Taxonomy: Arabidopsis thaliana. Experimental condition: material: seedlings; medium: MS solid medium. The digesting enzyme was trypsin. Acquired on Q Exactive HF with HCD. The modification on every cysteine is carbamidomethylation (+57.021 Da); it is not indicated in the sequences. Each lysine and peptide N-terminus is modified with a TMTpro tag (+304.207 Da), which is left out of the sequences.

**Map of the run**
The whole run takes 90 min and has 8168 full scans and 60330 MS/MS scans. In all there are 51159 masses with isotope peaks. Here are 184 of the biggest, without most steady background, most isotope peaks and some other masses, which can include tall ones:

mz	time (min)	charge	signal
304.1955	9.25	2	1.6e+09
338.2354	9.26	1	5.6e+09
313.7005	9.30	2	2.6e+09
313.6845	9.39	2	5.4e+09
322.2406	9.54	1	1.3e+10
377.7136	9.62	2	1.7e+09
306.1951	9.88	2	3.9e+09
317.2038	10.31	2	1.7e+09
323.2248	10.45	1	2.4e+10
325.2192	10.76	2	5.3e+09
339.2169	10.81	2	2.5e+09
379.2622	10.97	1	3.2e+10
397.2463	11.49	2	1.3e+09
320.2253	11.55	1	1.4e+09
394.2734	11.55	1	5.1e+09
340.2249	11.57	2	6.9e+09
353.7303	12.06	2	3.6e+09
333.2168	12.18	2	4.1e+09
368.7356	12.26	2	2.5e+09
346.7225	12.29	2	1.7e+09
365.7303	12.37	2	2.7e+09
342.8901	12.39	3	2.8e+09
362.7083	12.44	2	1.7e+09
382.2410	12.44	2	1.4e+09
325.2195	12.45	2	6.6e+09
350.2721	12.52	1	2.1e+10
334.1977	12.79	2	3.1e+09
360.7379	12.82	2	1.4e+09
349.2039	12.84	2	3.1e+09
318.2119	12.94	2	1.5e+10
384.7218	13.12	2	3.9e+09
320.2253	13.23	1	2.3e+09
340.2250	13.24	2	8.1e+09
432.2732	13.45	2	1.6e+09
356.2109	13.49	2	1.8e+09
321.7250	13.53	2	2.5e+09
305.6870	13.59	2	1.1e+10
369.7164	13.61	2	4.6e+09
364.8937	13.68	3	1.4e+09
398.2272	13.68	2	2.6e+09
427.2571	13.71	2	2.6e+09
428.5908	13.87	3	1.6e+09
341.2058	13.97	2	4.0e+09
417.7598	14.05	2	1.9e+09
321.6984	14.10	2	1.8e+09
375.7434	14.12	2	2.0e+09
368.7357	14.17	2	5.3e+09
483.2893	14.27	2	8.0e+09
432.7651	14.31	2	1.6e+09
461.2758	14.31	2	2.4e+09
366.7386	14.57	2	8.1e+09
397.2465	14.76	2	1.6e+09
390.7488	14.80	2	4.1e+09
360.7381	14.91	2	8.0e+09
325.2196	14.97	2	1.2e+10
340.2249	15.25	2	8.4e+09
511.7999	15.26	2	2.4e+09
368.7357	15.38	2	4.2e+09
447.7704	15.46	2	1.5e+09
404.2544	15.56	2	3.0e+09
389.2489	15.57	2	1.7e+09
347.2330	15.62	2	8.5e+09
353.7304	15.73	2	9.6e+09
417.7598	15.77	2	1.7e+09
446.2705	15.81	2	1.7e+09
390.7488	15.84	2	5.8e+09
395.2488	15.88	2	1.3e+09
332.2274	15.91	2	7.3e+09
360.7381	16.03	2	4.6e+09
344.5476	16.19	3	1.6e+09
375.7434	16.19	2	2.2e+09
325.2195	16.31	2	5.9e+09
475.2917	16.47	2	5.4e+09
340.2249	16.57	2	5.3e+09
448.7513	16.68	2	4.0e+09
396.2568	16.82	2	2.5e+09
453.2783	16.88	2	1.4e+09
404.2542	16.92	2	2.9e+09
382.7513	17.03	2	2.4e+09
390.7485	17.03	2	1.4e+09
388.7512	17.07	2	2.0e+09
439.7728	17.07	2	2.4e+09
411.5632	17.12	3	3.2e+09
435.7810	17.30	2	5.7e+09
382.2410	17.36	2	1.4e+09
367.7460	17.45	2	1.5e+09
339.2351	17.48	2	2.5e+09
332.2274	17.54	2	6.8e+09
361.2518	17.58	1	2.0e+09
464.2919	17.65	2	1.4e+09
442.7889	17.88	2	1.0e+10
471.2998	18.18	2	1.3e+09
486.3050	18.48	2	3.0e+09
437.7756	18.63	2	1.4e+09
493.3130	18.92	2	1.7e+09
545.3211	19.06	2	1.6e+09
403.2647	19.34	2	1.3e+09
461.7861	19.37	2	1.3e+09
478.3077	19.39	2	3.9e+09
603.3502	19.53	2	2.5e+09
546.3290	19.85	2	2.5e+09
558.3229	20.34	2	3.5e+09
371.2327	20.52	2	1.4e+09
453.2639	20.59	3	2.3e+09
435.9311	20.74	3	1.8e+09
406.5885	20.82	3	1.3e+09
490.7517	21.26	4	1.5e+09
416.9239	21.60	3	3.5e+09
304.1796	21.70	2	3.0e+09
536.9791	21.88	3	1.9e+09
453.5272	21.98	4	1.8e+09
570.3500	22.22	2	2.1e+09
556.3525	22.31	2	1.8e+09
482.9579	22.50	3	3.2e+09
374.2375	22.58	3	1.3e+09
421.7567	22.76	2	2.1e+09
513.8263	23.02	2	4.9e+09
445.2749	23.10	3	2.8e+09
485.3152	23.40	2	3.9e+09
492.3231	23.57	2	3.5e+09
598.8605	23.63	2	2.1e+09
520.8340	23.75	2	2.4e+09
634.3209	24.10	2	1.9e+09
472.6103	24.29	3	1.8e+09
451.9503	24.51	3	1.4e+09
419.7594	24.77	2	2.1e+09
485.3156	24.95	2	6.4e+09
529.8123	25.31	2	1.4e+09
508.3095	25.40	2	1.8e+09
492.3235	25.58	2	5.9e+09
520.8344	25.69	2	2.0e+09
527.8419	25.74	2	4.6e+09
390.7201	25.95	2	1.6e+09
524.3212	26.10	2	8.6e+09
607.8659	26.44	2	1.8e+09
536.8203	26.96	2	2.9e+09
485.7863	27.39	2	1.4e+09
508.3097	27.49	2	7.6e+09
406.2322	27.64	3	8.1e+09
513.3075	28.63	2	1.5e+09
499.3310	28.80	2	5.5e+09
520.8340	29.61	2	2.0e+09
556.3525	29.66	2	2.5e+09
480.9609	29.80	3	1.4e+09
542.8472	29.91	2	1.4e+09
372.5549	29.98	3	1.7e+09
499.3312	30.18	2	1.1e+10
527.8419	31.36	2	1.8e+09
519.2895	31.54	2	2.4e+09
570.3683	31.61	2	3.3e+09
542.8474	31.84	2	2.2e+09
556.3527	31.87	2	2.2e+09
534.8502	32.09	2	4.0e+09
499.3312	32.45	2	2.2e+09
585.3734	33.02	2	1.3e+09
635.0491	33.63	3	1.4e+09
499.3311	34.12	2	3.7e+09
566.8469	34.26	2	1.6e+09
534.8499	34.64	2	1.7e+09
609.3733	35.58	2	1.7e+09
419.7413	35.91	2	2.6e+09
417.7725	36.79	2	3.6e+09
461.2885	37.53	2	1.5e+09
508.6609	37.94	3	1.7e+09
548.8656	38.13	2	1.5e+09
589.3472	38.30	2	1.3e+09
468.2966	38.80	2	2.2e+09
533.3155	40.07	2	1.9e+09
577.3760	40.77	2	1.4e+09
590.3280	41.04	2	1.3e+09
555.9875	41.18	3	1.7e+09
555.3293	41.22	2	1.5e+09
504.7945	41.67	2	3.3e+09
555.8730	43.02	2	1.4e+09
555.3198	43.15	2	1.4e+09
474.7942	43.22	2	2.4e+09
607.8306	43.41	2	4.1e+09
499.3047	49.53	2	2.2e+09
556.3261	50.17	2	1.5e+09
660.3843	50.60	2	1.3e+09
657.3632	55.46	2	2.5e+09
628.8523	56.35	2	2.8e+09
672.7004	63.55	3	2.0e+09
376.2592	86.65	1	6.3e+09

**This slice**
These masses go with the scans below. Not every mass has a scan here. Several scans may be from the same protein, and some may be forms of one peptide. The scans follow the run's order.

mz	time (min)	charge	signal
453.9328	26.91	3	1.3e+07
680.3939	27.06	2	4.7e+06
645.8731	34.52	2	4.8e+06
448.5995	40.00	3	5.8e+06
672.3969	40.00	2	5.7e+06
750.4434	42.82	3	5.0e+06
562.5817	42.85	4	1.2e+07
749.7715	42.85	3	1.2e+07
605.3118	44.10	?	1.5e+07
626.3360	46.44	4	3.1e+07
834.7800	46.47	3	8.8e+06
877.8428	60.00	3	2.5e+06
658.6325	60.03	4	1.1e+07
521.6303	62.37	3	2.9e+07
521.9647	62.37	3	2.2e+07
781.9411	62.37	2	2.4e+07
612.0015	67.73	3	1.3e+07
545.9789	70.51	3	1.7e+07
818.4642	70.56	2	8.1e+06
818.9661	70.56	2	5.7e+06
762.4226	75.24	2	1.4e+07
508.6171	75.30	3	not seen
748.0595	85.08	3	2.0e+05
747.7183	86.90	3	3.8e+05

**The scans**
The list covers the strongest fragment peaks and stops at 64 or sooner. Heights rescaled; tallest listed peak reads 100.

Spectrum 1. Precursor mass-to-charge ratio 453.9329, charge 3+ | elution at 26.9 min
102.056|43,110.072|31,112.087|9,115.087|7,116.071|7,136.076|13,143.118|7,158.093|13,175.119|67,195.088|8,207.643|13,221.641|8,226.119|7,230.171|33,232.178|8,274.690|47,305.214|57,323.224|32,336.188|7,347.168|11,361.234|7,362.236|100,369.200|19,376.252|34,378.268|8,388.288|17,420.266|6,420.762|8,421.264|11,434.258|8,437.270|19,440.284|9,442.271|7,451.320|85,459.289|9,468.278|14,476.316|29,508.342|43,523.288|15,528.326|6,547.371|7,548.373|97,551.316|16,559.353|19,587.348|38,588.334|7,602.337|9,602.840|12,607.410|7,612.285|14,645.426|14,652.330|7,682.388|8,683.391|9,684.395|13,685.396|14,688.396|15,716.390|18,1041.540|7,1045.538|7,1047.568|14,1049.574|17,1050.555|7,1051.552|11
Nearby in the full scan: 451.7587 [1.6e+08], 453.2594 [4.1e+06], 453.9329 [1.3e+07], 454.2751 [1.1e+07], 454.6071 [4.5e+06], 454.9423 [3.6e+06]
Interpreted peaks: y1 +K (451.320); y2 +G (508.342); y3 +V (607.410); b1 +A (376.252); b2 +M[Oxidation] (523.288); b3 +E (652.330); b2-CH4SO (459.289); b3-CH4SO (588.334); imm(E) (102.056); whole tag (305.214)
Rank 1: AM[Oxidation]ETVGK
Est. probability: 0.99
Source protein: Chaperonin CPN60-like 1, mitochondrial (At2g33210, Q8L7B5)

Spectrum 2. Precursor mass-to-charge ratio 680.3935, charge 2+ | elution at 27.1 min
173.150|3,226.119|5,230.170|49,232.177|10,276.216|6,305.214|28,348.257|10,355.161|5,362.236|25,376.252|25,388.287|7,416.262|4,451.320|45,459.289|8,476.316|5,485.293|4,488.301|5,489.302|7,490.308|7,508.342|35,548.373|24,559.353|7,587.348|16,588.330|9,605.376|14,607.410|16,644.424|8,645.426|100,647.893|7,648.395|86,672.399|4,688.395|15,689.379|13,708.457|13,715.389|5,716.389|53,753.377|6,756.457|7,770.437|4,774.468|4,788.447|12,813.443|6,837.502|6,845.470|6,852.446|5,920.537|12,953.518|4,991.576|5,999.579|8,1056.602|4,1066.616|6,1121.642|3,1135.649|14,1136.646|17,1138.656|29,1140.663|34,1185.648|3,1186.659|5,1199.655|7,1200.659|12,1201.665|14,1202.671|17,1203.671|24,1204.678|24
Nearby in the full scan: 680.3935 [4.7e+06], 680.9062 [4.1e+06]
The same neutral mass as scan 1, in a different charge state and at about the same time. Recurring here: that scan's b1, y1, y2 and y3.
Interpreted peaks: y1 +K (451.320); y2 +G (508.342); y3 +V (607.410); y4 +T (708.457); y5 +E (837.502); b1 +A (376.252); b4 +M[Oxidation]ET (753.377); b5 +V (852.446); y6-CH4SO (920.537); b3-CH4SO (588.330); b4-CH4SO (689.379); b5-CH4SO (788.447); b6-CH4SO (845.470); a1 (348.257); prec-CH4SO(2+) (648.395); whole tag (305.214)
Rank 1: AM[Oxidation]ETVGK
Est. probability: 0.99
Source protein: Chaperonin CPN60-like 1, mitochondrial (At2g33210, Q8L7B5)
Likely co-fragmented peptide: GPQEPPK/2 at m/z 680.91, with b2 (459.289); y2 (548.373); b3 (587.348); y3 (645.426); b4 (716.389); y4 (774.468); b5 (813.443); y6 (999.579)

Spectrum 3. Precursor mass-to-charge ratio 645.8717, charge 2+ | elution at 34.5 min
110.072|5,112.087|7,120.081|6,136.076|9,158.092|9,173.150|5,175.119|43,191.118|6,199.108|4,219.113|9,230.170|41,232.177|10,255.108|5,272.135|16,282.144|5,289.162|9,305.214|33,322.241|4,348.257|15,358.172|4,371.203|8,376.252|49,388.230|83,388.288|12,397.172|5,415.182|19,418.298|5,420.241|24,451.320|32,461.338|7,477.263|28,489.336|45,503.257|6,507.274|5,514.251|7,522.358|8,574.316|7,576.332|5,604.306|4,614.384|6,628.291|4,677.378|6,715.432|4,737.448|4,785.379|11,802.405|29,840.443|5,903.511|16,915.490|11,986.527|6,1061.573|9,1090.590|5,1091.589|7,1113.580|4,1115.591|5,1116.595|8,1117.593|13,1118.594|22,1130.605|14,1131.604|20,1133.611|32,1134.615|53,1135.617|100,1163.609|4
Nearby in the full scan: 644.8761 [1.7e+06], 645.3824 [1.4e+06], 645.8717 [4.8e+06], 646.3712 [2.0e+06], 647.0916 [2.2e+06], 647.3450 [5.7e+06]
Interpreted peaks: y1 +R (175.119); y2 +N (289.162); y3 +V (388.230); y4 +D (503.257); y5 +T (604.306); y7 +PT (802.405); y8 +L (915.490); b1 +A (376.252); b2 +L (489.336); b6 (903.511); y1-NH3 (158.092); y2-NH3 (272.135); y3-NH3 (371.203); y7-NH3 (785.379); a1 (348.257); a2 (461.338); int. PTTD (415.182); int. PTTDV (514.251); int. PTTDVN (628.291); imm(R-NH3) (112.087); whole tag (305.214)
Rank 1: ALPTTDVNR
Est. probability: 0.99
Source protein: At5g42000 (ATORM2, Q9FHY3)

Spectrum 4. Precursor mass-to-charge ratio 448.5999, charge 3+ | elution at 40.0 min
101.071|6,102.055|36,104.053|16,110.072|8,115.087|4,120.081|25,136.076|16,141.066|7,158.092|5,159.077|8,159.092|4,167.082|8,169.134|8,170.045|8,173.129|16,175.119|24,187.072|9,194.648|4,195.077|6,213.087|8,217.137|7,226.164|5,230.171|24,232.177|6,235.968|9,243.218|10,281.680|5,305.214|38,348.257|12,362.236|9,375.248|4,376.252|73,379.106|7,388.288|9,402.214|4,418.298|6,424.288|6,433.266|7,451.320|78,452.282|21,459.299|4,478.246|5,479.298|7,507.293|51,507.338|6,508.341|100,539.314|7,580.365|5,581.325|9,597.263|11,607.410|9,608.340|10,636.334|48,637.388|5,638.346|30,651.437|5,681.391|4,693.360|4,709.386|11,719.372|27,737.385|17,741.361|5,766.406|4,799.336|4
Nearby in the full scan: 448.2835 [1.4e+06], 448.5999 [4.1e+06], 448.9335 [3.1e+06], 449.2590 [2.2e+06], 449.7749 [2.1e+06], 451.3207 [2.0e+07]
Compared with scan 2, the neutral mass is about 15.99 Da lighter. Shared peaks include scan 2's b1, y1, y2 and y3. Moved by the same mass: scan 2's b4 to 737.385.
Interpreted peaks: y1 +K (451.320); y1(2+) (226.164); y2 +G (508.341); y3 +V (607.410); b1 +A (376.252); b2 +M (507.293); b3 +E (636.334); b4 +T (737.385); b4-H2O (719.372); a1 (348.257); a2 (479.298); a3 (608.340); a4 (709.386); imm(E) (102.055); imm(M) (104.053); whole tag (305.214)
Rank 1: AMETVGK
Est. probability: 0.95
Source protein: Chaperonin CPN60-like 1, mitochondrial (At2g33210, Q8L7B5)

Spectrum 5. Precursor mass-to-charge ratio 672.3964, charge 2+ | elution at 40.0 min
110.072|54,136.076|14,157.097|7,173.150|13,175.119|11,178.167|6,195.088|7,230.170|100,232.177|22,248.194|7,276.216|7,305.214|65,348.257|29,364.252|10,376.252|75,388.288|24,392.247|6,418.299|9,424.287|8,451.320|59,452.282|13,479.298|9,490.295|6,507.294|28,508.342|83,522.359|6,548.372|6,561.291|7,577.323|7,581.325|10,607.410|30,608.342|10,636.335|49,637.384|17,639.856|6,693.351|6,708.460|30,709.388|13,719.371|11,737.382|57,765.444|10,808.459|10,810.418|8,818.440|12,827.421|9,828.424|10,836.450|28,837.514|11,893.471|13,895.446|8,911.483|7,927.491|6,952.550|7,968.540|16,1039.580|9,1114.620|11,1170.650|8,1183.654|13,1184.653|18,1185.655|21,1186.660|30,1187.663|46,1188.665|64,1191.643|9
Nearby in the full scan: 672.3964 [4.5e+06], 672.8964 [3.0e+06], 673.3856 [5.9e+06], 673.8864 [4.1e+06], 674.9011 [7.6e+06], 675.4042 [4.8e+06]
The same neutral mass as scan 4, at another charge and at about the same time. The peaks in common include scan 4's b1, b2, b3, b4, y1, y2 and y3.
Interpreted peaks: y1 +K (451.320); y2 +G (508.342); y3 +V (607.410); y4 +T (708.460); y6 +ME (968.540); b1 +A (376.252); b2 +M (507.294); b3 +E (636.335); b4 +T (737.382); b5 +V (836.450); b6 +G (893.471); b4-H2O (719.371); b5-H2O (818.440); a1 (348.257); a2 (479.298); a3 (608.342); a4 (709.388); a5 (808.459); int. VG (157.097); whole tag (305.214)
Rank 1: AMETVGK
Est. probability: 0.99
Source protein: Chaperonin CPN60-like 1, mitochondrial (At2g33210, Q8L7B5)

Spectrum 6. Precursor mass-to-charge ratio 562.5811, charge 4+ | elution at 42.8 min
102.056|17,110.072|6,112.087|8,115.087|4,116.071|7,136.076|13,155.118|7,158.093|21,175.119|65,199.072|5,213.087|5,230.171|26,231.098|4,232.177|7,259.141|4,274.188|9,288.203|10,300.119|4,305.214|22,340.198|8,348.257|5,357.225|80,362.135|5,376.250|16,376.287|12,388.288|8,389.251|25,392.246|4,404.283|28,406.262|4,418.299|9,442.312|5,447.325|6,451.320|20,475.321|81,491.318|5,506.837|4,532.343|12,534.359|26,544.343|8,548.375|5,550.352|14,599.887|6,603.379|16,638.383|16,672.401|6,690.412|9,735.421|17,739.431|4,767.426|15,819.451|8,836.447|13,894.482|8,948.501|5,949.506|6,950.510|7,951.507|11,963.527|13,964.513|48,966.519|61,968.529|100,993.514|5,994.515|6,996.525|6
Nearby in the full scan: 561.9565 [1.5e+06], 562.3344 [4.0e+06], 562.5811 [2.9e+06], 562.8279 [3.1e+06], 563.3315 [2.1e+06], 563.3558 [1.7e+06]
Interpreted peaks: y1 +K (451.320); y2(2+) +K (442.312); y3(2+) +E (506.837); y4(2+) +S (550.352); y5(2+) +V (599.887); b1 +I (418.299); b2 +G (475.321); b3 +G (532.343); b4 +A (603.379); b5 +S (690.412); b6 +E (819.451); b5-H2O (672.401); a2 (447.325); imm(E) (102.056); whole tag (305.214)
Rank 1: IGGASETEVSEKK
Est. probability: 0.99
Source protein: Chaperonin CPN60-like 1, mitochondrial (At2g33210, Q8L7B5)

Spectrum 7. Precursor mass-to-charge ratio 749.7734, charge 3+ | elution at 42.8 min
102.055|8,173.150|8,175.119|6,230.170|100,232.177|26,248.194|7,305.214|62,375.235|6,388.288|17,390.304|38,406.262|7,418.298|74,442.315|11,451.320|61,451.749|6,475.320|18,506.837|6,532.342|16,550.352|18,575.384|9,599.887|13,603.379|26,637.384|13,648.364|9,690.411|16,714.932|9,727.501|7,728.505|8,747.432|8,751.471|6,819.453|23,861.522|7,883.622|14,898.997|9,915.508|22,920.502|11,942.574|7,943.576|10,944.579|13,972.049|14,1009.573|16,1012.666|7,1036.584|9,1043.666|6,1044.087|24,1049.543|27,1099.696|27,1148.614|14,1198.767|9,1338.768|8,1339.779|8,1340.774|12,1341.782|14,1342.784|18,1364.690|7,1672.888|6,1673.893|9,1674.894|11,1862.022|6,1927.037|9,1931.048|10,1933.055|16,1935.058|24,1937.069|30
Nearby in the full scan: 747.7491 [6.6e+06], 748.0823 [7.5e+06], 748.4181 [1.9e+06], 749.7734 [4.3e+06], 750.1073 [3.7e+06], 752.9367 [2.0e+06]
The same neutral mass as scan 6, at another charge and at about the same time. Recurring here: scan 6's b4, b5, b6, y1, y2(2+), y3(2+), y4(2+) and y5(2+).
Interpreted peaks: y1 +K (451.320); y2 +K (883.622); y2(2+) (442.315); y3 +E (1012.666); y3(2+) (506.837); y4 +S (1099.696); y4(2+) (550.352); y5 +V (1198.767); y5(2+) (599.887); y7(2+) +TE (714.932); y12(2+) (915.508); b1 +I (418.298); b2 +G (475.320); b3 +G (532.342); b4 +A (603.379); b5 +S (690.411); b6 +E (819.453); b7 +T (920.502); b8 +E (1049.543); b9 +V (1148.614); b11 +SE (1364.690); b12(2+) +K (898.997); a1 (390.304); a4 (575.384); imm(E) (102.055); whole tag (305.214)
Rank 1: IGGASETEVSEKK
Est. probability: 0.99
Source protein: Chaperonin CPN60-like 1, mitochondrial (At2g33210, Q8L7B5)

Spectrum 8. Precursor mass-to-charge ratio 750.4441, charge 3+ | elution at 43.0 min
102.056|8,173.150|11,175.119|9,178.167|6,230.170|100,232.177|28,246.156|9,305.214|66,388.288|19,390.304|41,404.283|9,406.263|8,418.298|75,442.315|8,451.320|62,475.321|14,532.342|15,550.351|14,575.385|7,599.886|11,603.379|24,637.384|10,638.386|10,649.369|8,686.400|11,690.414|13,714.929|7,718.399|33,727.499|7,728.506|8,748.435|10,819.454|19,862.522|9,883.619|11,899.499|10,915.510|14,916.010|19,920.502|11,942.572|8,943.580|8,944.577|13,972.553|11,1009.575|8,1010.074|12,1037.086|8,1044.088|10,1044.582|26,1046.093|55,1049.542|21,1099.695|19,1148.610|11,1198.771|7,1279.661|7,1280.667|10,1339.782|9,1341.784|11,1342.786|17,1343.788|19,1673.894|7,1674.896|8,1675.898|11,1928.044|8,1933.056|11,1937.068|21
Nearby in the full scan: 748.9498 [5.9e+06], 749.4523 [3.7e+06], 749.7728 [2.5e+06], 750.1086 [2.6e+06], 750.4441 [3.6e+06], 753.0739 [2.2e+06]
Interpreted peaks: y1 +K (451.320); y2 +K (883.619); y2(2+) (442.315); y4 +SE (1099.695); y4(2+) (550.351); y5 +V (1198.771); y5(2+) (599.886); y7(2+) +TE (714.929); y12(2+) (915.510); b1 +I (418.298); b2 +G (475.321); b3 +G (532.342); b4 +A (603.379); b5 +S (690.414); b6 +E (819.454); b7 +T (920.502); b8 +E (1049.542); b9 +V (1148.610); a1 (390.304); a4 (575.385); imm(E) (102.056); whole tag (305.214); y12(2+)+i (916.010)
Rank 1: IGGASETEVSEKK isolated at M+2
Est. probability: 0.99
Source protein: Chaperonin CPN60-like 1, mitochondrial (At2g33210, Q8L7B5)

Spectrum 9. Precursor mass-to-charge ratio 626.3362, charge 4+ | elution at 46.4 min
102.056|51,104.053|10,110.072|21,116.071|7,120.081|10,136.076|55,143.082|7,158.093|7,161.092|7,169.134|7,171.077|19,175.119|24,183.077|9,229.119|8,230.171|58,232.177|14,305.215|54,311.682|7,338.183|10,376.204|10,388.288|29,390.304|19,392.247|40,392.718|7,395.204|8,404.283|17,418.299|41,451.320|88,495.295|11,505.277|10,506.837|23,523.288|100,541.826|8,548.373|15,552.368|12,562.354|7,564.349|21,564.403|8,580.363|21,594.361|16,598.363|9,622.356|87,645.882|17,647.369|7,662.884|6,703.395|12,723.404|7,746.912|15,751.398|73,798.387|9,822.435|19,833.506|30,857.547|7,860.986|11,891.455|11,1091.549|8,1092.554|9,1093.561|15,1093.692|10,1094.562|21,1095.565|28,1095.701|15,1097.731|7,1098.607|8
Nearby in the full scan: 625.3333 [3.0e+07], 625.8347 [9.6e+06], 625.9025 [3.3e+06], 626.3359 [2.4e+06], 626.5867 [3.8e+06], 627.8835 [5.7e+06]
Interpreted peaks: y1 +K (451.320); y2 +E (580.363); y3(2+) +K (506.837); y4(2+) +D (564.349); y5(2+) +Y (645.882); y6(2+) +D (703.395); y7(2+) +S (746.912); b1 +S (392.247); b2 +M (523.288); b3 +V (622.356); b4 +E (751.398); b5 +A (822.435); y2-H2O (562.354); b2-H2O (505.277); b6-H2O (891.455); a2 (495.295); a3 (594.361); a4 (723.404); int. VE (229.119); imm(E) (102.056); imm(M) (104.053); imm(Y) (136.076); whole tag (305.215)
Rank 1: SMVEASTSDYDKEK
Est. probability: 0.99
Source protein: Chaperonin CPN60-like 1, mitochondrial (At2g33210, Q8L7B5)

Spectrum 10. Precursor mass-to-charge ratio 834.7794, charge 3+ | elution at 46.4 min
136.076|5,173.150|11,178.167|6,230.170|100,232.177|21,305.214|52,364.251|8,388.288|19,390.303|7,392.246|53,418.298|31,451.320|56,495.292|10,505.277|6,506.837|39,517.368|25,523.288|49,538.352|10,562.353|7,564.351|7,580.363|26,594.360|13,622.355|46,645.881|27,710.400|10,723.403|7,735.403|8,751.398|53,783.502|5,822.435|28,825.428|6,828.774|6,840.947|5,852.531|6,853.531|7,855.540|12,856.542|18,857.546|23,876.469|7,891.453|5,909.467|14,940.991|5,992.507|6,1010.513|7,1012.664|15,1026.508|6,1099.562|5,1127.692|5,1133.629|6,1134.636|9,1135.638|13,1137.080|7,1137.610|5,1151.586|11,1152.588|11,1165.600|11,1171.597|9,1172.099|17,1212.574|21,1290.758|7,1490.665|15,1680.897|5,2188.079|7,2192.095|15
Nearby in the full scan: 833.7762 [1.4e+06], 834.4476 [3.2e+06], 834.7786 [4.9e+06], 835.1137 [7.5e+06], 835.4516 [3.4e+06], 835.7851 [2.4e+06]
Same neutral mass as scan 9, in a different charge state and at about the same time. Recurring here: scan 9's b3, b4, b5, y1, y2, y3(2+), y4(2+) and y5(2+).
Interpreted peaks: y1 +K (451.320); y2 +E (580.363); y3 +K (1012.664); y3(2+) (506.837); y4 +D (1127.692); y4(2+) (564.351); y5 +Y (1290.758); y5(2+) (645.881); y9 (1680.897); y9(2+) (840.947); y10(2+) +A (876.469); y11(2+) +E (940.991); b1 +S (392.246); b2 +M (523.288); b3 +V (622.355); b4 +E (751.398); b5 +A (822.435); b6 +S (909.467); b7 +T (1010.513); b9 +SD (1212.574); b11 +YD (1490.665); b13(2+) +KE (1026.508); y2-H2O (562.353); b2-H2O (505.277); b6-H2O (891.453); b7-H2O (992.507); a1 (364.251); a2 (495.292); a3 (594.360); a4 (723.403); prec-H2O(3+) (828.774); imm(Y) (136.076); whole tag (305.214)
Rank 1: SMVEASTSDYDKEK
Est. probability: 0.99
Source protein: Chaperonin CPN60-like 1, mitochondrial (At2g33210, Q8L7B5)

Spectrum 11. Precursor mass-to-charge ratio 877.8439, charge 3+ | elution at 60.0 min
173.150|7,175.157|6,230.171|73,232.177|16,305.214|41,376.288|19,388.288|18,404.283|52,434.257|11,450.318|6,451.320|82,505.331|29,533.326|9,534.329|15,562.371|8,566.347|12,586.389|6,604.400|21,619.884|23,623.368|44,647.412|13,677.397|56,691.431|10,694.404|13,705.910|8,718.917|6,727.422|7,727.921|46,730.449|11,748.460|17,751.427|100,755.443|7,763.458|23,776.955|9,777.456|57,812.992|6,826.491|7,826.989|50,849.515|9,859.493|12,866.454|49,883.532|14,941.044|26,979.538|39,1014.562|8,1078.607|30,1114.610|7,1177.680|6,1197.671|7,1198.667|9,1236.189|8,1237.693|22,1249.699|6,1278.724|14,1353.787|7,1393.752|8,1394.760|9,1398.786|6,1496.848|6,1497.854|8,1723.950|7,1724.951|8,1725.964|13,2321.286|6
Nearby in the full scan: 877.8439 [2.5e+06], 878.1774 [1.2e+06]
Interpreted peaks: y1 +K (451.320); y2 +D (566.347); y3 +G (623.368); y4 +A (694.404); y5 +G (751.427); y6 +D (866.454); y7 +L (979.538); y8 +V (1078.607); y9 +V (1177.680); y10 +T (1278.724); y11 +D (1393.752); y14(2+) +SKD (1014.562); y16(2+) +TV (1114.610); b1 +V (404.283); b2 +T (505.331); b3 +V (604.400); b4 +S (691.431); b5(2+) +K (562.371); b6(2+) +D (619.884); b7 +D (1353.787); b7(2+) (677.397); b8(2+) +T (727.921); b9(2+) +V (777.456); b10(2+) +V (826.989); b11(2+) +L (883.532); b12(2+) +D (941.044); b3-H2O (586.389); b8-H2O(2+) (718.917); a1 (376.288); whole tag (305.214); y11+i (1394.760)
Rank 1: VTVSKDDTVVLDGAGDK
Est. probability: 0.99
Source protein: Chaperonin CPN60-like 1, mitochondrial (At2g33210, Q8L7B5)

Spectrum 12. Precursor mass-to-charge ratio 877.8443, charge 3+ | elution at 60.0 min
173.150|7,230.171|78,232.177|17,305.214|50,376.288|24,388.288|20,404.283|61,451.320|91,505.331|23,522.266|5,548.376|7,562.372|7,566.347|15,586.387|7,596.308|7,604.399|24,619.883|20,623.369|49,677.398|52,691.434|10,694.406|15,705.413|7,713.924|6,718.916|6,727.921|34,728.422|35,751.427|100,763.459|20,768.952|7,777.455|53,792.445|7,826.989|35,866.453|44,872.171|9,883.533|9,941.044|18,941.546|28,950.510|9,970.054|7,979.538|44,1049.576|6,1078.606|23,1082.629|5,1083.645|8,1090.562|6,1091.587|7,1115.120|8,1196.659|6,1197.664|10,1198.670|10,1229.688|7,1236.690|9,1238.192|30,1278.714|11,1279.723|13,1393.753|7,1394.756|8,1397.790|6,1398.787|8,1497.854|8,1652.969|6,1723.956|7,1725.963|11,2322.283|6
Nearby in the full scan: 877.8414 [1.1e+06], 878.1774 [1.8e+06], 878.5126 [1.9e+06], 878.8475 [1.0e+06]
Same precursor as scan 11 and at about the same time. Shared peaks include scan 11's y3, y4, y5, y6, y7, y8, y10 and y11.
Interpreted peaks: y1 +K (451.320); y2 +D (566.347); y3 +G (623.369); y4 +A (694.406); y5 +G (751.427); y6 +D (866.453); y7 +L (979.538); y8 +V (1078.606); y10 +TV (1278.714); y11 +D (1393.753); b1 +V (404.283); b2 +T (505.331); b3 +V (604.399); b4 +S (691.434); b5(2+) +K (562.372); b6(2+) +D (619.883); b7(2+) +D (677.398); b8(2+) +T (727.921); b9(2+) +V (777.455); b10 +V (1652.969); b10(2+) (826.989); b11(2+) +L (883.533); b12(2+) +D (941.044); b3-H2O (586.387); b8-H2O(2+) (718.916); a1 (376.288); prec-NH3(3+) (872.171); whole tag (305.214); b8(2+)+i (728.422); b12(2+)+i (941.546); y10+i (1279.723); y11+i (1394.756)
Rank 1: VTVSKDDTVVLDGAGDK
Est. probability: 0.90
Source protein: Chaperonin CPN60-like 1, mitochondrial (At2g33210, Q8L7B5)

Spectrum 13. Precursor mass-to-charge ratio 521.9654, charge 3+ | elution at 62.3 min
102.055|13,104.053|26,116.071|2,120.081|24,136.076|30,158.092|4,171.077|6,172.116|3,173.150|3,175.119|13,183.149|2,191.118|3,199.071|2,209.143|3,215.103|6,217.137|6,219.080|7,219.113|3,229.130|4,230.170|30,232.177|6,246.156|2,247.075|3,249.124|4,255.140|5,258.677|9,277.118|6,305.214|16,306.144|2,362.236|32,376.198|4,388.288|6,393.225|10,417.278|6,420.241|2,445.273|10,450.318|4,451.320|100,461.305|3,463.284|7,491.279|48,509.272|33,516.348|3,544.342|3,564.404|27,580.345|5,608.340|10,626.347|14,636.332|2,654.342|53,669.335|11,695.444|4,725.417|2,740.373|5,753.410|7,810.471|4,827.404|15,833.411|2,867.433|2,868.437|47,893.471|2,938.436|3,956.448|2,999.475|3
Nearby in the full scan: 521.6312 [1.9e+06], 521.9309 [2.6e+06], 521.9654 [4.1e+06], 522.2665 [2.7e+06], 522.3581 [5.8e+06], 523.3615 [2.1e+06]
Interpreted peaks: y1 +K (451.320); y2 +I (564.404); y3 +M (695.444); y4 +D (810.471); b1 +G (362.236); b2 +E (491.279); b3 +Y (654.342); b4 +V (753.410); b5 +D (868.437); b6 +M (999.475); b3-H2O (636.332); a2 (463.284); a3 (626.347); a4 (725.417); int. VD (215.103); int. DM-CO (219.080); int. DM (247.075); imm(E) (102.055); imm(M) (104.053); imm(Y) (136.076); whole tag (305.214)
Rank 1: GEYVDMIK isolated at M+1
Est. probability: 0.99
Source protein: Chaperonin CPN60-like 1, mitochondrial (At2g33210, Q8L7B5)

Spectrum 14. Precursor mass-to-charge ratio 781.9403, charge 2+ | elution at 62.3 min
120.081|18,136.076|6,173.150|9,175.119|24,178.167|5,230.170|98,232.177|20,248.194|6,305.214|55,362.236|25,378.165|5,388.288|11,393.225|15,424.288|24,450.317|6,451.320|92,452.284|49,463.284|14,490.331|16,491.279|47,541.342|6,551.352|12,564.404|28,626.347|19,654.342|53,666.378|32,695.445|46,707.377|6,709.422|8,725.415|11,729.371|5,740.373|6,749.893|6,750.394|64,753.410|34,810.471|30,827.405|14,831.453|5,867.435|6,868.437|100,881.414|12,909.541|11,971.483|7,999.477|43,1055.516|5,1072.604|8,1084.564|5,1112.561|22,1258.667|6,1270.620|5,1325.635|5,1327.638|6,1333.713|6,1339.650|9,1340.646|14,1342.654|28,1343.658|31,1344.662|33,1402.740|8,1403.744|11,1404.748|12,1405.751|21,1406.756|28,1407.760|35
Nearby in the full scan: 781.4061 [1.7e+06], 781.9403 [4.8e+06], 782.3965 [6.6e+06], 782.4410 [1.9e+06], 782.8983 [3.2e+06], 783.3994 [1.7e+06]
Interpreted peaks: y1 +K (451.320); y2 +I (564.404); y3 +M (695.445); y4 +D (810.471); y5 +V (909.541); y6 +Y (1072.604); b1 +G (362.236); b2 +E (491.279); b3 +Y (654.342); b4 +V (753.410); b5 +D (868.437); b6 +M (999.477); b7 +I (1112.561); a2 (463.284); a3 (626.347); a4 (725.415); a6 (971.483); a7 (1084.564); int. YVD (378.165); imm(Y) (136.076); whole tag (305.214)
Rank 1: GEYVDMIK
Est. probability: 0.99
Source protein: Chaperonin CPN60-like 1, mitochondrial (At2g33210, Q8L7B5)

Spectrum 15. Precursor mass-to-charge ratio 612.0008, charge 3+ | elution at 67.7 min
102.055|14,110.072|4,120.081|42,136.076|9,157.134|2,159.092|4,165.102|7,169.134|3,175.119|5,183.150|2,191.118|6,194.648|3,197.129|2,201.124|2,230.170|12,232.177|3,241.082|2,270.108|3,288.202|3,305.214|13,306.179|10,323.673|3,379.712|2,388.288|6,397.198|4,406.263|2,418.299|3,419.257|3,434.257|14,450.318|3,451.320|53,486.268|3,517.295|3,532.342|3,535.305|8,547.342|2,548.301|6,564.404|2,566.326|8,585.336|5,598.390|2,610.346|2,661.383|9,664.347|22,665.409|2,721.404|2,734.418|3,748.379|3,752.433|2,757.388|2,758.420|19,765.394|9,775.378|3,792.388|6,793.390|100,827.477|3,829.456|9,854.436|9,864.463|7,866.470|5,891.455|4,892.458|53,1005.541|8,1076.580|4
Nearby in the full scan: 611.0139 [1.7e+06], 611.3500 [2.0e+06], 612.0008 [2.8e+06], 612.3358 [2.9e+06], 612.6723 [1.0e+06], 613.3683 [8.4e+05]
Interpreted peaks: y1 +K (451.320); y2(2+) +C (306.179); y3 +F (758.420); y3(2+) (379.712); y4 +A (829.456); b1 +E (434.257); b2 +T (535.305); b3 +E (664.347); b4 +E (793.390); b5 +V (892.458); b6 +L (1005.541); b7 +A (1076.580); b2-H2O (517.295); b4-H2O (775.378); a1 (406.263); a4 (765.394); a5 (864.463); imm(E) (102.055); imm(F) (120.081); whole tag (305.214)
Rank 1: ETEEVLAFCK
Est. probability: 0.99
Source protein: Cinnamyl alcohol dehydrogenase 4 (CAD4, P48523)

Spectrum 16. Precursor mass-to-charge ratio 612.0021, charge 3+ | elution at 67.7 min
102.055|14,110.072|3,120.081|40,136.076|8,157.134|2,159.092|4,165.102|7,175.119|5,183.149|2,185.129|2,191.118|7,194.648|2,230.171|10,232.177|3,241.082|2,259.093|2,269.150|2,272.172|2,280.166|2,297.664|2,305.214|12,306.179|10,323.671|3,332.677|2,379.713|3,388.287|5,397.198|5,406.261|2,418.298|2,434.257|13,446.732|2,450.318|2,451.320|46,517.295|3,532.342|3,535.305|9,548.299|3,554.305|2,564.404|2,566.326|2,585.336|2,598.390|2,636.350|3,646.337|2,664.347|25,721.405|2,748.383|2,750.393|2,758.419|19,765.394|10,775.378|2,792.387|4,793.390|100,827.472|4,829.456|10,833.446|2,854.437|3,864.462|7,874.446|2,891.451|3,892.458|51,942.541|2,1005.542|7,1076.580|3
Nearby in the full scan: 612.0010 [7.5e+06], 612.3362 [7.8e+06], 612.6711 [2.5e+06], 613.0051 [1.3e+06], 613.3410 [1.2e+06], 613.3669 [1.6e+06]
The same precursor as scan 15 and at about the same time. Recurring here: scan 15's b5, b6, b7, y1, y2(2+), y3, y3(2+) and y4.
Interpreted peaks: y1 +K (451.320); y2(2+) +C (306.179); y3 +F (758.419); y3(2+) (379.713); y4 +A (829.456); y5 +L (942.541); b1 +E (434.257); b2 +T (535.305); b3 +E (664.347); b4 +E (793.390); b5 +V (892.458); b6 +L (1005.542); b7 +A (1076.580); y2-NH3(2+) (297.664); b2-H2O (517.295); b3-H2O (646.337); b4-H2O (775.378); b5-H2O (874.446); a1 (406.261); a3 (636.350); a4 (765.394); a5 (864.462); int. LA-CO (157.134); int. LA (185.129); int. EE-H2O (241.082); int. EE (259.093); imm(E) (102.055); imm(F) (120.081); whole tag (305.214)
Rank 1: ETEEVLAFCK
Est. probability: 0.99
Source protein: Cinnamyl alcohol dehydrogenase 4 (CAD4, P48523)

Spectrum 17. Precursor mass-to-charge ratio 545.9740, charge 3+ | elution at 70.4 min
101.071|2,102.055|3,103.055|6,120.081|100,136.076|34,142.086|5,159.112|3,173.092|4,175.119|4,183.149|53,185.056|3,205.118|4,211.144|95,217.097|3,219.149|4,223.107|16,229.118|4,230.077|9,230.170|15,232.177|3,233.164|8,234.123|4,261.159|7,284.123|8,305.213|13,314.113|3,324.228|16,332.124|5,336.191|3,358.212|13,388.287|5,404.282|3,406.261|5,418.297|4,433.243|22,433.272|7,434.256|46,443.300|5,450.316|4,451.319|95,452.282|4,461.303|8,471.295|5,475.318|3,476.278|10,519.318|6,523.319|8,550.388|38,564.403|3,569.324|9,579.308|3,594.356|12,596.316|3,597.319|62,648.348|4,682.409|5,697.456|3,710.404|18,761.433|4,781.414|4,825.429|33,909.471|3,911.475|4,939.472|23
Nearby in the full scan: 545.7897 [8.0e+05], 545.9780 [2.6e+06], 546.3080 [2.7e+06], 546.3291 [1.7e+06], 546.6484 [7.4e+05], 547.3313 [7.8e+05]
Interpreted peaks: y1 +K (451.319); y2 +V (550.388); y3 +F (697.456); b1 +E (434.256); b2 +Y (597.319); b3 +I (710.404); b4 +D (825.429); b5 +N (939.472); b2-H2O (579.308); a2 (569.324); a3 (682.409); a5 (911.475); int. ID (229.118); int. DN (230.077); imm(E) (102.055); imm(F) (120.081); imm(Y) (136.076); whole tag (305.213)
Rank 1: EYIDNFVK
Est. probability: 0.90
Source protein: Acireductone dioxygenase 3 (ARD3, Q8W108)

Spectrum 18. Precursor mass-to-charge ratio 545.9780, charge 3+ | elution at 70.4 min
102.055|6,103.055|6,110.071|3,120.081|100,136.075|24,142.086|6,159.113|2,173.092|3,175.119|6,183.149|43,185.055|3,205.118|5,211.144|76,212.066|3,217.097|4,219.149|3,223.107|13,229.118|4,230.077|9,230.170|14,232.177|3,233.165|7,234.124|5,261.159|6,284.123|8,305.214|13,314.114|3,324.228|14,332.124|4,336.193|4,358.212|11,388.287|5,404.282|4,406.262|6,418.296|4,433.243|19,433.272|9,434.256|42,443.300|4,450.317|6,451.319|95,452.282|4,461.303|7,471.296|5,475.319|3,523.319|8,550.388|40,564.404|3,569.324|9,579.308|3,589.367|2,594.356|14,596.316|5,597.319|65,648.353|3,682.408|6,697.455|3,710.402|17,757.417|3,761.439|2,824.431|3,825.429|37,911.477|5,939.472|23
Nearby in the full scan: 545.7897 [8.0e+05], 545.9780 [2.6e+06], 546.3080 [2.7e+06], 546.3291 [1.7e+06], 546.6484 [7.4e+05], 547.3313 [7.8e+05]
The same precursor as scan 17 and at about the same time. Shared peaks include scan 17's b1, b2, b3, b4, b5, y1, y2 and y3.
Interpreted peaks: y1 +K (451.319); y2 +V (550.388); y3 +F (697.455); b1 +E (434.256); b2 +Y (597.319); b3 +I (710.402); b4 +D (825.429); b5 +N (939.472); b2-H2O (579.308); a1 (406.262); a2 (569.324); a3 (682.408); a5 (911.477); int. ID (229.118); int. DN (230.077); imm(E) (102.055); imm(F) (120.081); imm(Y) (136.075); whole tag (305.214)
Rank 1: EYIDNFVK
Est. probability: 0.99
Source protein: Acireductone dioxygenase 3 (ARD3, Q8W108)

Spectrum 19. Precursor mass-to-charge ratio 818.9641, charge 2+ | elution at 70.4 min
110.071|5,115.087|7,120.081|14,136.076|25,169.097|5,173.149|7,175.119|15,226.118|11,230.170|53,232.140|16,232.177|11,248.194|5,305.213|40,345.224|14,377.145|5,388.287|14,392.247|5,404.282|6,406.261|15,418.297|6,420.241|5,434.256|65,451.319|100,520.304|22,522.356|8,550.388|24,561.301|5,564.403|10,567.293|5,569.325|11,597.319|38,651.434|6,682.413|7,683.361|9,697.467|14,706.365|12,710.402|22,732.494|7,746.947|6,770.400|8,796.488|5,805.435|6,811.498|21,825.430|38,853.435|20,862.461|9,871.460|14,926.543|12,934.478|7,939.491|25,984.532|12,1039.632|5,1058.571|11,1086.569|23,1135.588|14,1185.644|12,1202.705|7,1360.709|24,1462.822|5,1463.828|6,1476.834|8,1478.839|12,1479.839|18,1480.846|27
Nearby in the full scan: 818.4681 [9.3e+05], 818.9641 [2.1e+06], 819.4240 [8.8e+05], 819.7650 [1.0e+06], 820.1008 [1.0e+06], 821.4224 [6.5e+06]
Interpreted peaks: y1 +K (451.319); y2 +V (550.388); y4 +NF (811.498); y6(2+) +ID (520.304); b1 +E (434.256); b2 +Y (597.319); b3 +I (710.402); b4 +D (825.430); y7-NH3 (1185.644); a2 (569.325); a3 (682.413); int. DNF (377.145); imm(F) (120.081); imm(Y) (136.076); whole tag (305.213)
Rank 1: EYIDNFVK isolated at M+1
Est. probability: 0.99
Source protein: Acireductone dioxygenase 3 (ARD3, Q8W108)

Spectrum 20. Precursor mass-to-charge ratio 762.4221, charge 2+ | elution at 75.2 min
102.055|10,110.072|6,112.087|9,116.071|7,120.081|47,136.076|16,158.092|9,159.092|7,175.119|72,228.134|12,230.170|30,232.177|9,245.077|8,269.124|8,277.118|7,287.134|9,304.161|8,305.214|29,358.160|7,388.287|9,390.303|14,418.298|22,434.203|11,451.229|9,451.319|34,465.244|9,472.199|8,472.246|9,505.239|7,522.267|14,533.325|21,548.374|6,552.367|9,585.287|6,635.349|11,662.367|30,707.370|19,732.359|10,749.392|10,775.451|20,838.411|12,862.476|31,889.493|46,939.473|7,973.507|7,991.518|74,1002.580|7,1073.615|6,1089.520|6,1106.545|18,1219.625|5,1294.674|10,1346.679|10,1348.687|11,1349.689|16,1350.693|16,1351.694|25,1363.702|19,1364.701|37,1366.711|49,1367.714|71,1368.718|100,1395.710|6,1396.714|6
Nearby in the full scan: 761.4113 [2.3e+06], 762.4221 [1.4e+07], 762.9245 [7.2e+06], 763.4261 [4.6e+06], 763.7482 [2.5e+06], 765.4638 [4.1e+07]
Interpreted peaks: y1 +R (175.119); y2 +E (304.161); y3 +F (451.229); y4 +A (522.267); y5 +I (635.349); y6 +N (749.392); y7 +L (862.476); y8 +E (991.518); y9 +D (1106.545); b1 +I (418.298); b2 +D (533.325); b3 +E (662.367); b4 +L (775.451); b5 +N (889.493); b6 +I (1002.580); b7 +A (1073.615); y1-NH3 (158.092); y2-NH3 (287.134); y3-NH3 (434.203); y4-NH3 (505.239); y8-H2O (973.507); y9-NH3 (1089.520); a1 (390.303); int. LN (228.134); int. DE (245.077); int. FE (277.118); int. DEL (358.160); imm(E) (102.055); imm(R-NH3) (112.087); imm(F) (120.081); whole tag (305.214)
Rank 1: IDELNIAFER
Est. probability: 0.99
Source protein: Cinnamyl alcohol dehydrogenase 4 (CAD4, P48523)

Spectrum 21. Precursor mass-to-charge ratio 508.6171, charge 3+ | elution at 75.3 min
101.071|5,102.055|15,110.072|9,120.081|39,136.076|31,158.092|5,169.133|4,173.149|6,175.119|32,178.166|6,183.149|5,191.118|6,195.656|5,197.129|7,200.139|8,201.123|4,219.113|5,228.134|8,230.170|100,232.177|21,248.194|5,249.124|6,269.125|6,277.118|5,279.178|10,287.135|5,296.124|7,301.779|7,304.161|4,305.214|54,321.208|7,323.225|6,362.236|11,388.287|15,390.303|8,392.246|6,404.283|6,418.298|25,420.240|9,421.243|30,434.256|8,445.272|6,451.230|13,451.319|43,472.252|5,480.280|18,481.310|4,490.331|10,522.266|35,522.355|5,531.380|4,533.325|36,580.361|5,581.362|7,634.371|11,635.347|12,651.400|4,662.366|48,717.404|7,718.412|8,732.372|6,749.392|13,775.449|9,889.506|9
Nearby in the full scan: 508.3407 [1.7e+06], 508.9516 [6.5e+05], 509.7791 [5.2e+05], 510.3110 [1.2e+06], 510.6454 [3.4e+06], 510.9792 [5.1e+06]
The same neutral mass as scan 20, at another charge and at about the same time. The peaks in common include scan 20's b3, b4, y1, y2, y3, y4, y5 and y6.
Interpreted peaks: y1 +R (175.119); y2 +E (304.161); y3 +F (451.230); y4 +A (522.266); y5 +I (635.347); y6 +N (749.392); b1 +I (418.298); b2 +D (533.325); b3 +E (662.366); b4 +L (775.449); y1-NH3 (158.092); y2-NH3 (287.135); y6-NH3 (732.372); a1 (390.303); a3 (634.371); imm(E) (102.055); imm(F) (120.081); whole tag (305.214)
Rank 1: IDELNIAFER
Est. probability: 0.99
Source protein: Cinnamyl alcohol dehydrogenase 4 (CAD4, P48523)

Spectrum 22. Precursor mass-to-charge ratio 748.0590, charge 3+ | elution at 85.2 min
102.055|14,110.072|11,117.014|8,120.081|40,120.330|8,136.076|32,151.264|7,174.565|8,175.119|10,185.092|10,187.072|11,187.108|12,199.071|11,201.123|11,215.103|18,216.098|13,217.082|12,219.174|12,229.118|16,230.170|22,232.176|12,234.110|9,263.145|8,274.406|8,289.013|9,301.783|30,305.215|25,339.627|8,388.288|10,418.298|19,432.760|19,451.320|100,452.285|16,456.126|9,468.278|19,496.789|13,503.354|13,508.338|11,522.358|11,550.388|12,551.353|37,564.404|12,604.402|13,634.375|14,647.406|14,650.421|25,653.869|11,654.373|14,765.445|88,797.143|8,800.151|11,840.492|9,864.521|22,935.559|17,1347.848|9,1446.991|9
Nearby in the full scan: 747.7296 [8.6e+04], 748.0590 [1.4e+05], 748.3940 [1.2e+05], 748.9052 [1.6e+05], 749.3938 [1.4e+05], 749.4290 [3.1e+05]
Interpreted peaks: y2 +TN (234.110); b1 +F (452.285); b2 +V (551.353); b3 +V (650.421); b4 +D (765.445); b5 +V (864.521); b6 +A (935.559); y2-H2O (216.098); y2-NH3 (217.082); imm(E) (102.055); imm(F) (120.081); whole tag (305.215)
Rank 1: FVVDVAGSNLVEEAATTTN isolated at M+1
Est. probability: 0.90
Source protein: Cinnamyl alcohol dehydrogenase 4 (CAD4, P48523)

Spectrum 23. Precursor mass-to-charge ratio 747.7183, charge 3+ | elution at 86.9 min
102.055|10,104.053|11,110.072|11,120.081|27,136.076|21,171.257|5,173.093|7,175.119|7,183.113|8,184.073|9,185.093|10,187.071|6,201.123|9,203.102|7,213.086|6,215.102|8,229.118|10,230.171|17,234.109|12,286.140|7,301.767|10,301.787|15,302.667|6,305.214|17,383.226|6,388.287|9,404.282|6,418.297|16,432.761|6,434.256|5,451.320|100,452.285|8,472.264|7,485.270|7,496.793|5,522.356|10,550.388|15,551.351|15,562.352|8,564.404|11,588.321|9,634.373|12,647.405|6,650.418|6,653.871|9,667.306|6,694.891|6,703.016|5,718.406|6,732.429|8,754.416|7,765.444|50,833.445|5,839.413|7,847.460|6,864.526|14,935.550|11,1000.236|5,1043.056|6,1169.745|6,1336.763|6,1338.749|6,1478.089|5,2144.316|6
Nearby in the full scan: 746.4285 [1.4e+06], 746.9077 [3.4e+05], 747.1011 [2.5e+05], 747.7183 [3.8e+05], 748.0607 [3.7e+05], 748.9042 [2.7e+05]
Interpreted peaks: y2 +TN (234.109); b1 +F (452.285); b2 +V (551.351); b3 +V (650.418); b4 +D (765.444); b5 +V (864.526); b6 +A (935.550); int. DVA (286.140); imm(E) (102.055); imm(F) (120.081); whole tag (305.214)
Rank 1: FVVDVAGSNLVEEAATTTN
Est. probability: 0.90
Source protein: Cinnamyl alcohol dehydrogenase 4 (CAD4, P48523)

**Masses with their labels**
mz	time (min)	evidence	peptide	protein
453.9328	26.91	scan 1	AM[Oxidation]ETVGK	At2g33210
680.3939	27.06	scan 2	AM[Oxidation]ETVGK	At2g33210
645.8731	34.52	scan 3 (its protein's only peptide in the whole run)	ALPTTDVNR	ATORM2 (rests on one peptide)
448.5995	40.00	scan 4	AMETVGK	At2g33210
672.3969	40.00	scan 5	AMETVGK	At2g33210
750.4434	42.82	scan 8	IGGASETEVSEKK isolated at M+2	At2g33210
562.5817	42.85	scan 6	IGGASETEVSEKK	At2g33210
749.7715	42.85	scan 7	IGGASETEVSEKK	At2g33210
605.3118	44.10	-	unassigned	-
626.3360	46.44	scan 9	SMVEASTSDYDKEK	At2g33210
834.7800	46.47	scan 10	SMVEASTSDYDKEK	At2g33210
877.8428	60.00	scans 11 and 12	VTVSKDDTVVLDGAGDK	At2g33210
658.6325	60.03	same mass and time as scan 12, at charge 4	VTVSKDDTVVLDGAGDK	At2g33210
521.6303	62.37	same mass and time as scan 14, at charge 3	GEYVDMIK	At2g33210
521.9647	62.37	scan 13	GEYVDMIK isolated at M+1	At2g33210
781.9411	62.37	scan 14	GEYVDMIK	At2g33210
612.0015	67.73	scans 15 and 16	ETEEVLAFCK	CAD4
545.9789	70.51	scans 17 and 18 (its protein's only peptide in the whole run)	EYIDNFVK	ARD3 (rests on one peptide)
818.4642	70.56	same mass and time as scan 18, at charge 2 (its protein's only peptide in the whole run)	EYIDNFVK	ARD3 (rests on one peptide)
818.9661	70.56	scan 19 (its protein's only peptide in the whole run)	EYIDNFVK isolated at M+1	ARD3 (rests on one peptide)
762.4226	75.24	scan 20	IDELNIAFER	CAD4
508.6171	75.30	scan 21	IDELNIAFER	CAD4
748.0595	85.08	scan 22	FVVDVAGSNLVEEAATTTN isolated at M+1	CAD4
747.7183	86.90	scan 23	FVVDVAGSNLVEEAATTTN	CAD4

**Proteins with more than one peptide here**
- Scans 1, 2, 4, 5, 6, 7, 8, 9, 10, 11, 12, 13 and 14: 5 peptides of Chaperonin CPN60-like 1, mitochondrial (At2g33210, Q8L7B5). These scans cover residues 196-202, 354-370, 382-395, 412-424 and 515-522 of its 585 residues.
- Scans 15, 16, 20, 21, 22 and 23: 3 peptides of Cinnamyl alcohol dehydrogenase 4 (CAD4, P48523). These scans cover residues 306-315, 328-337 and 347-365 of its 365 residues.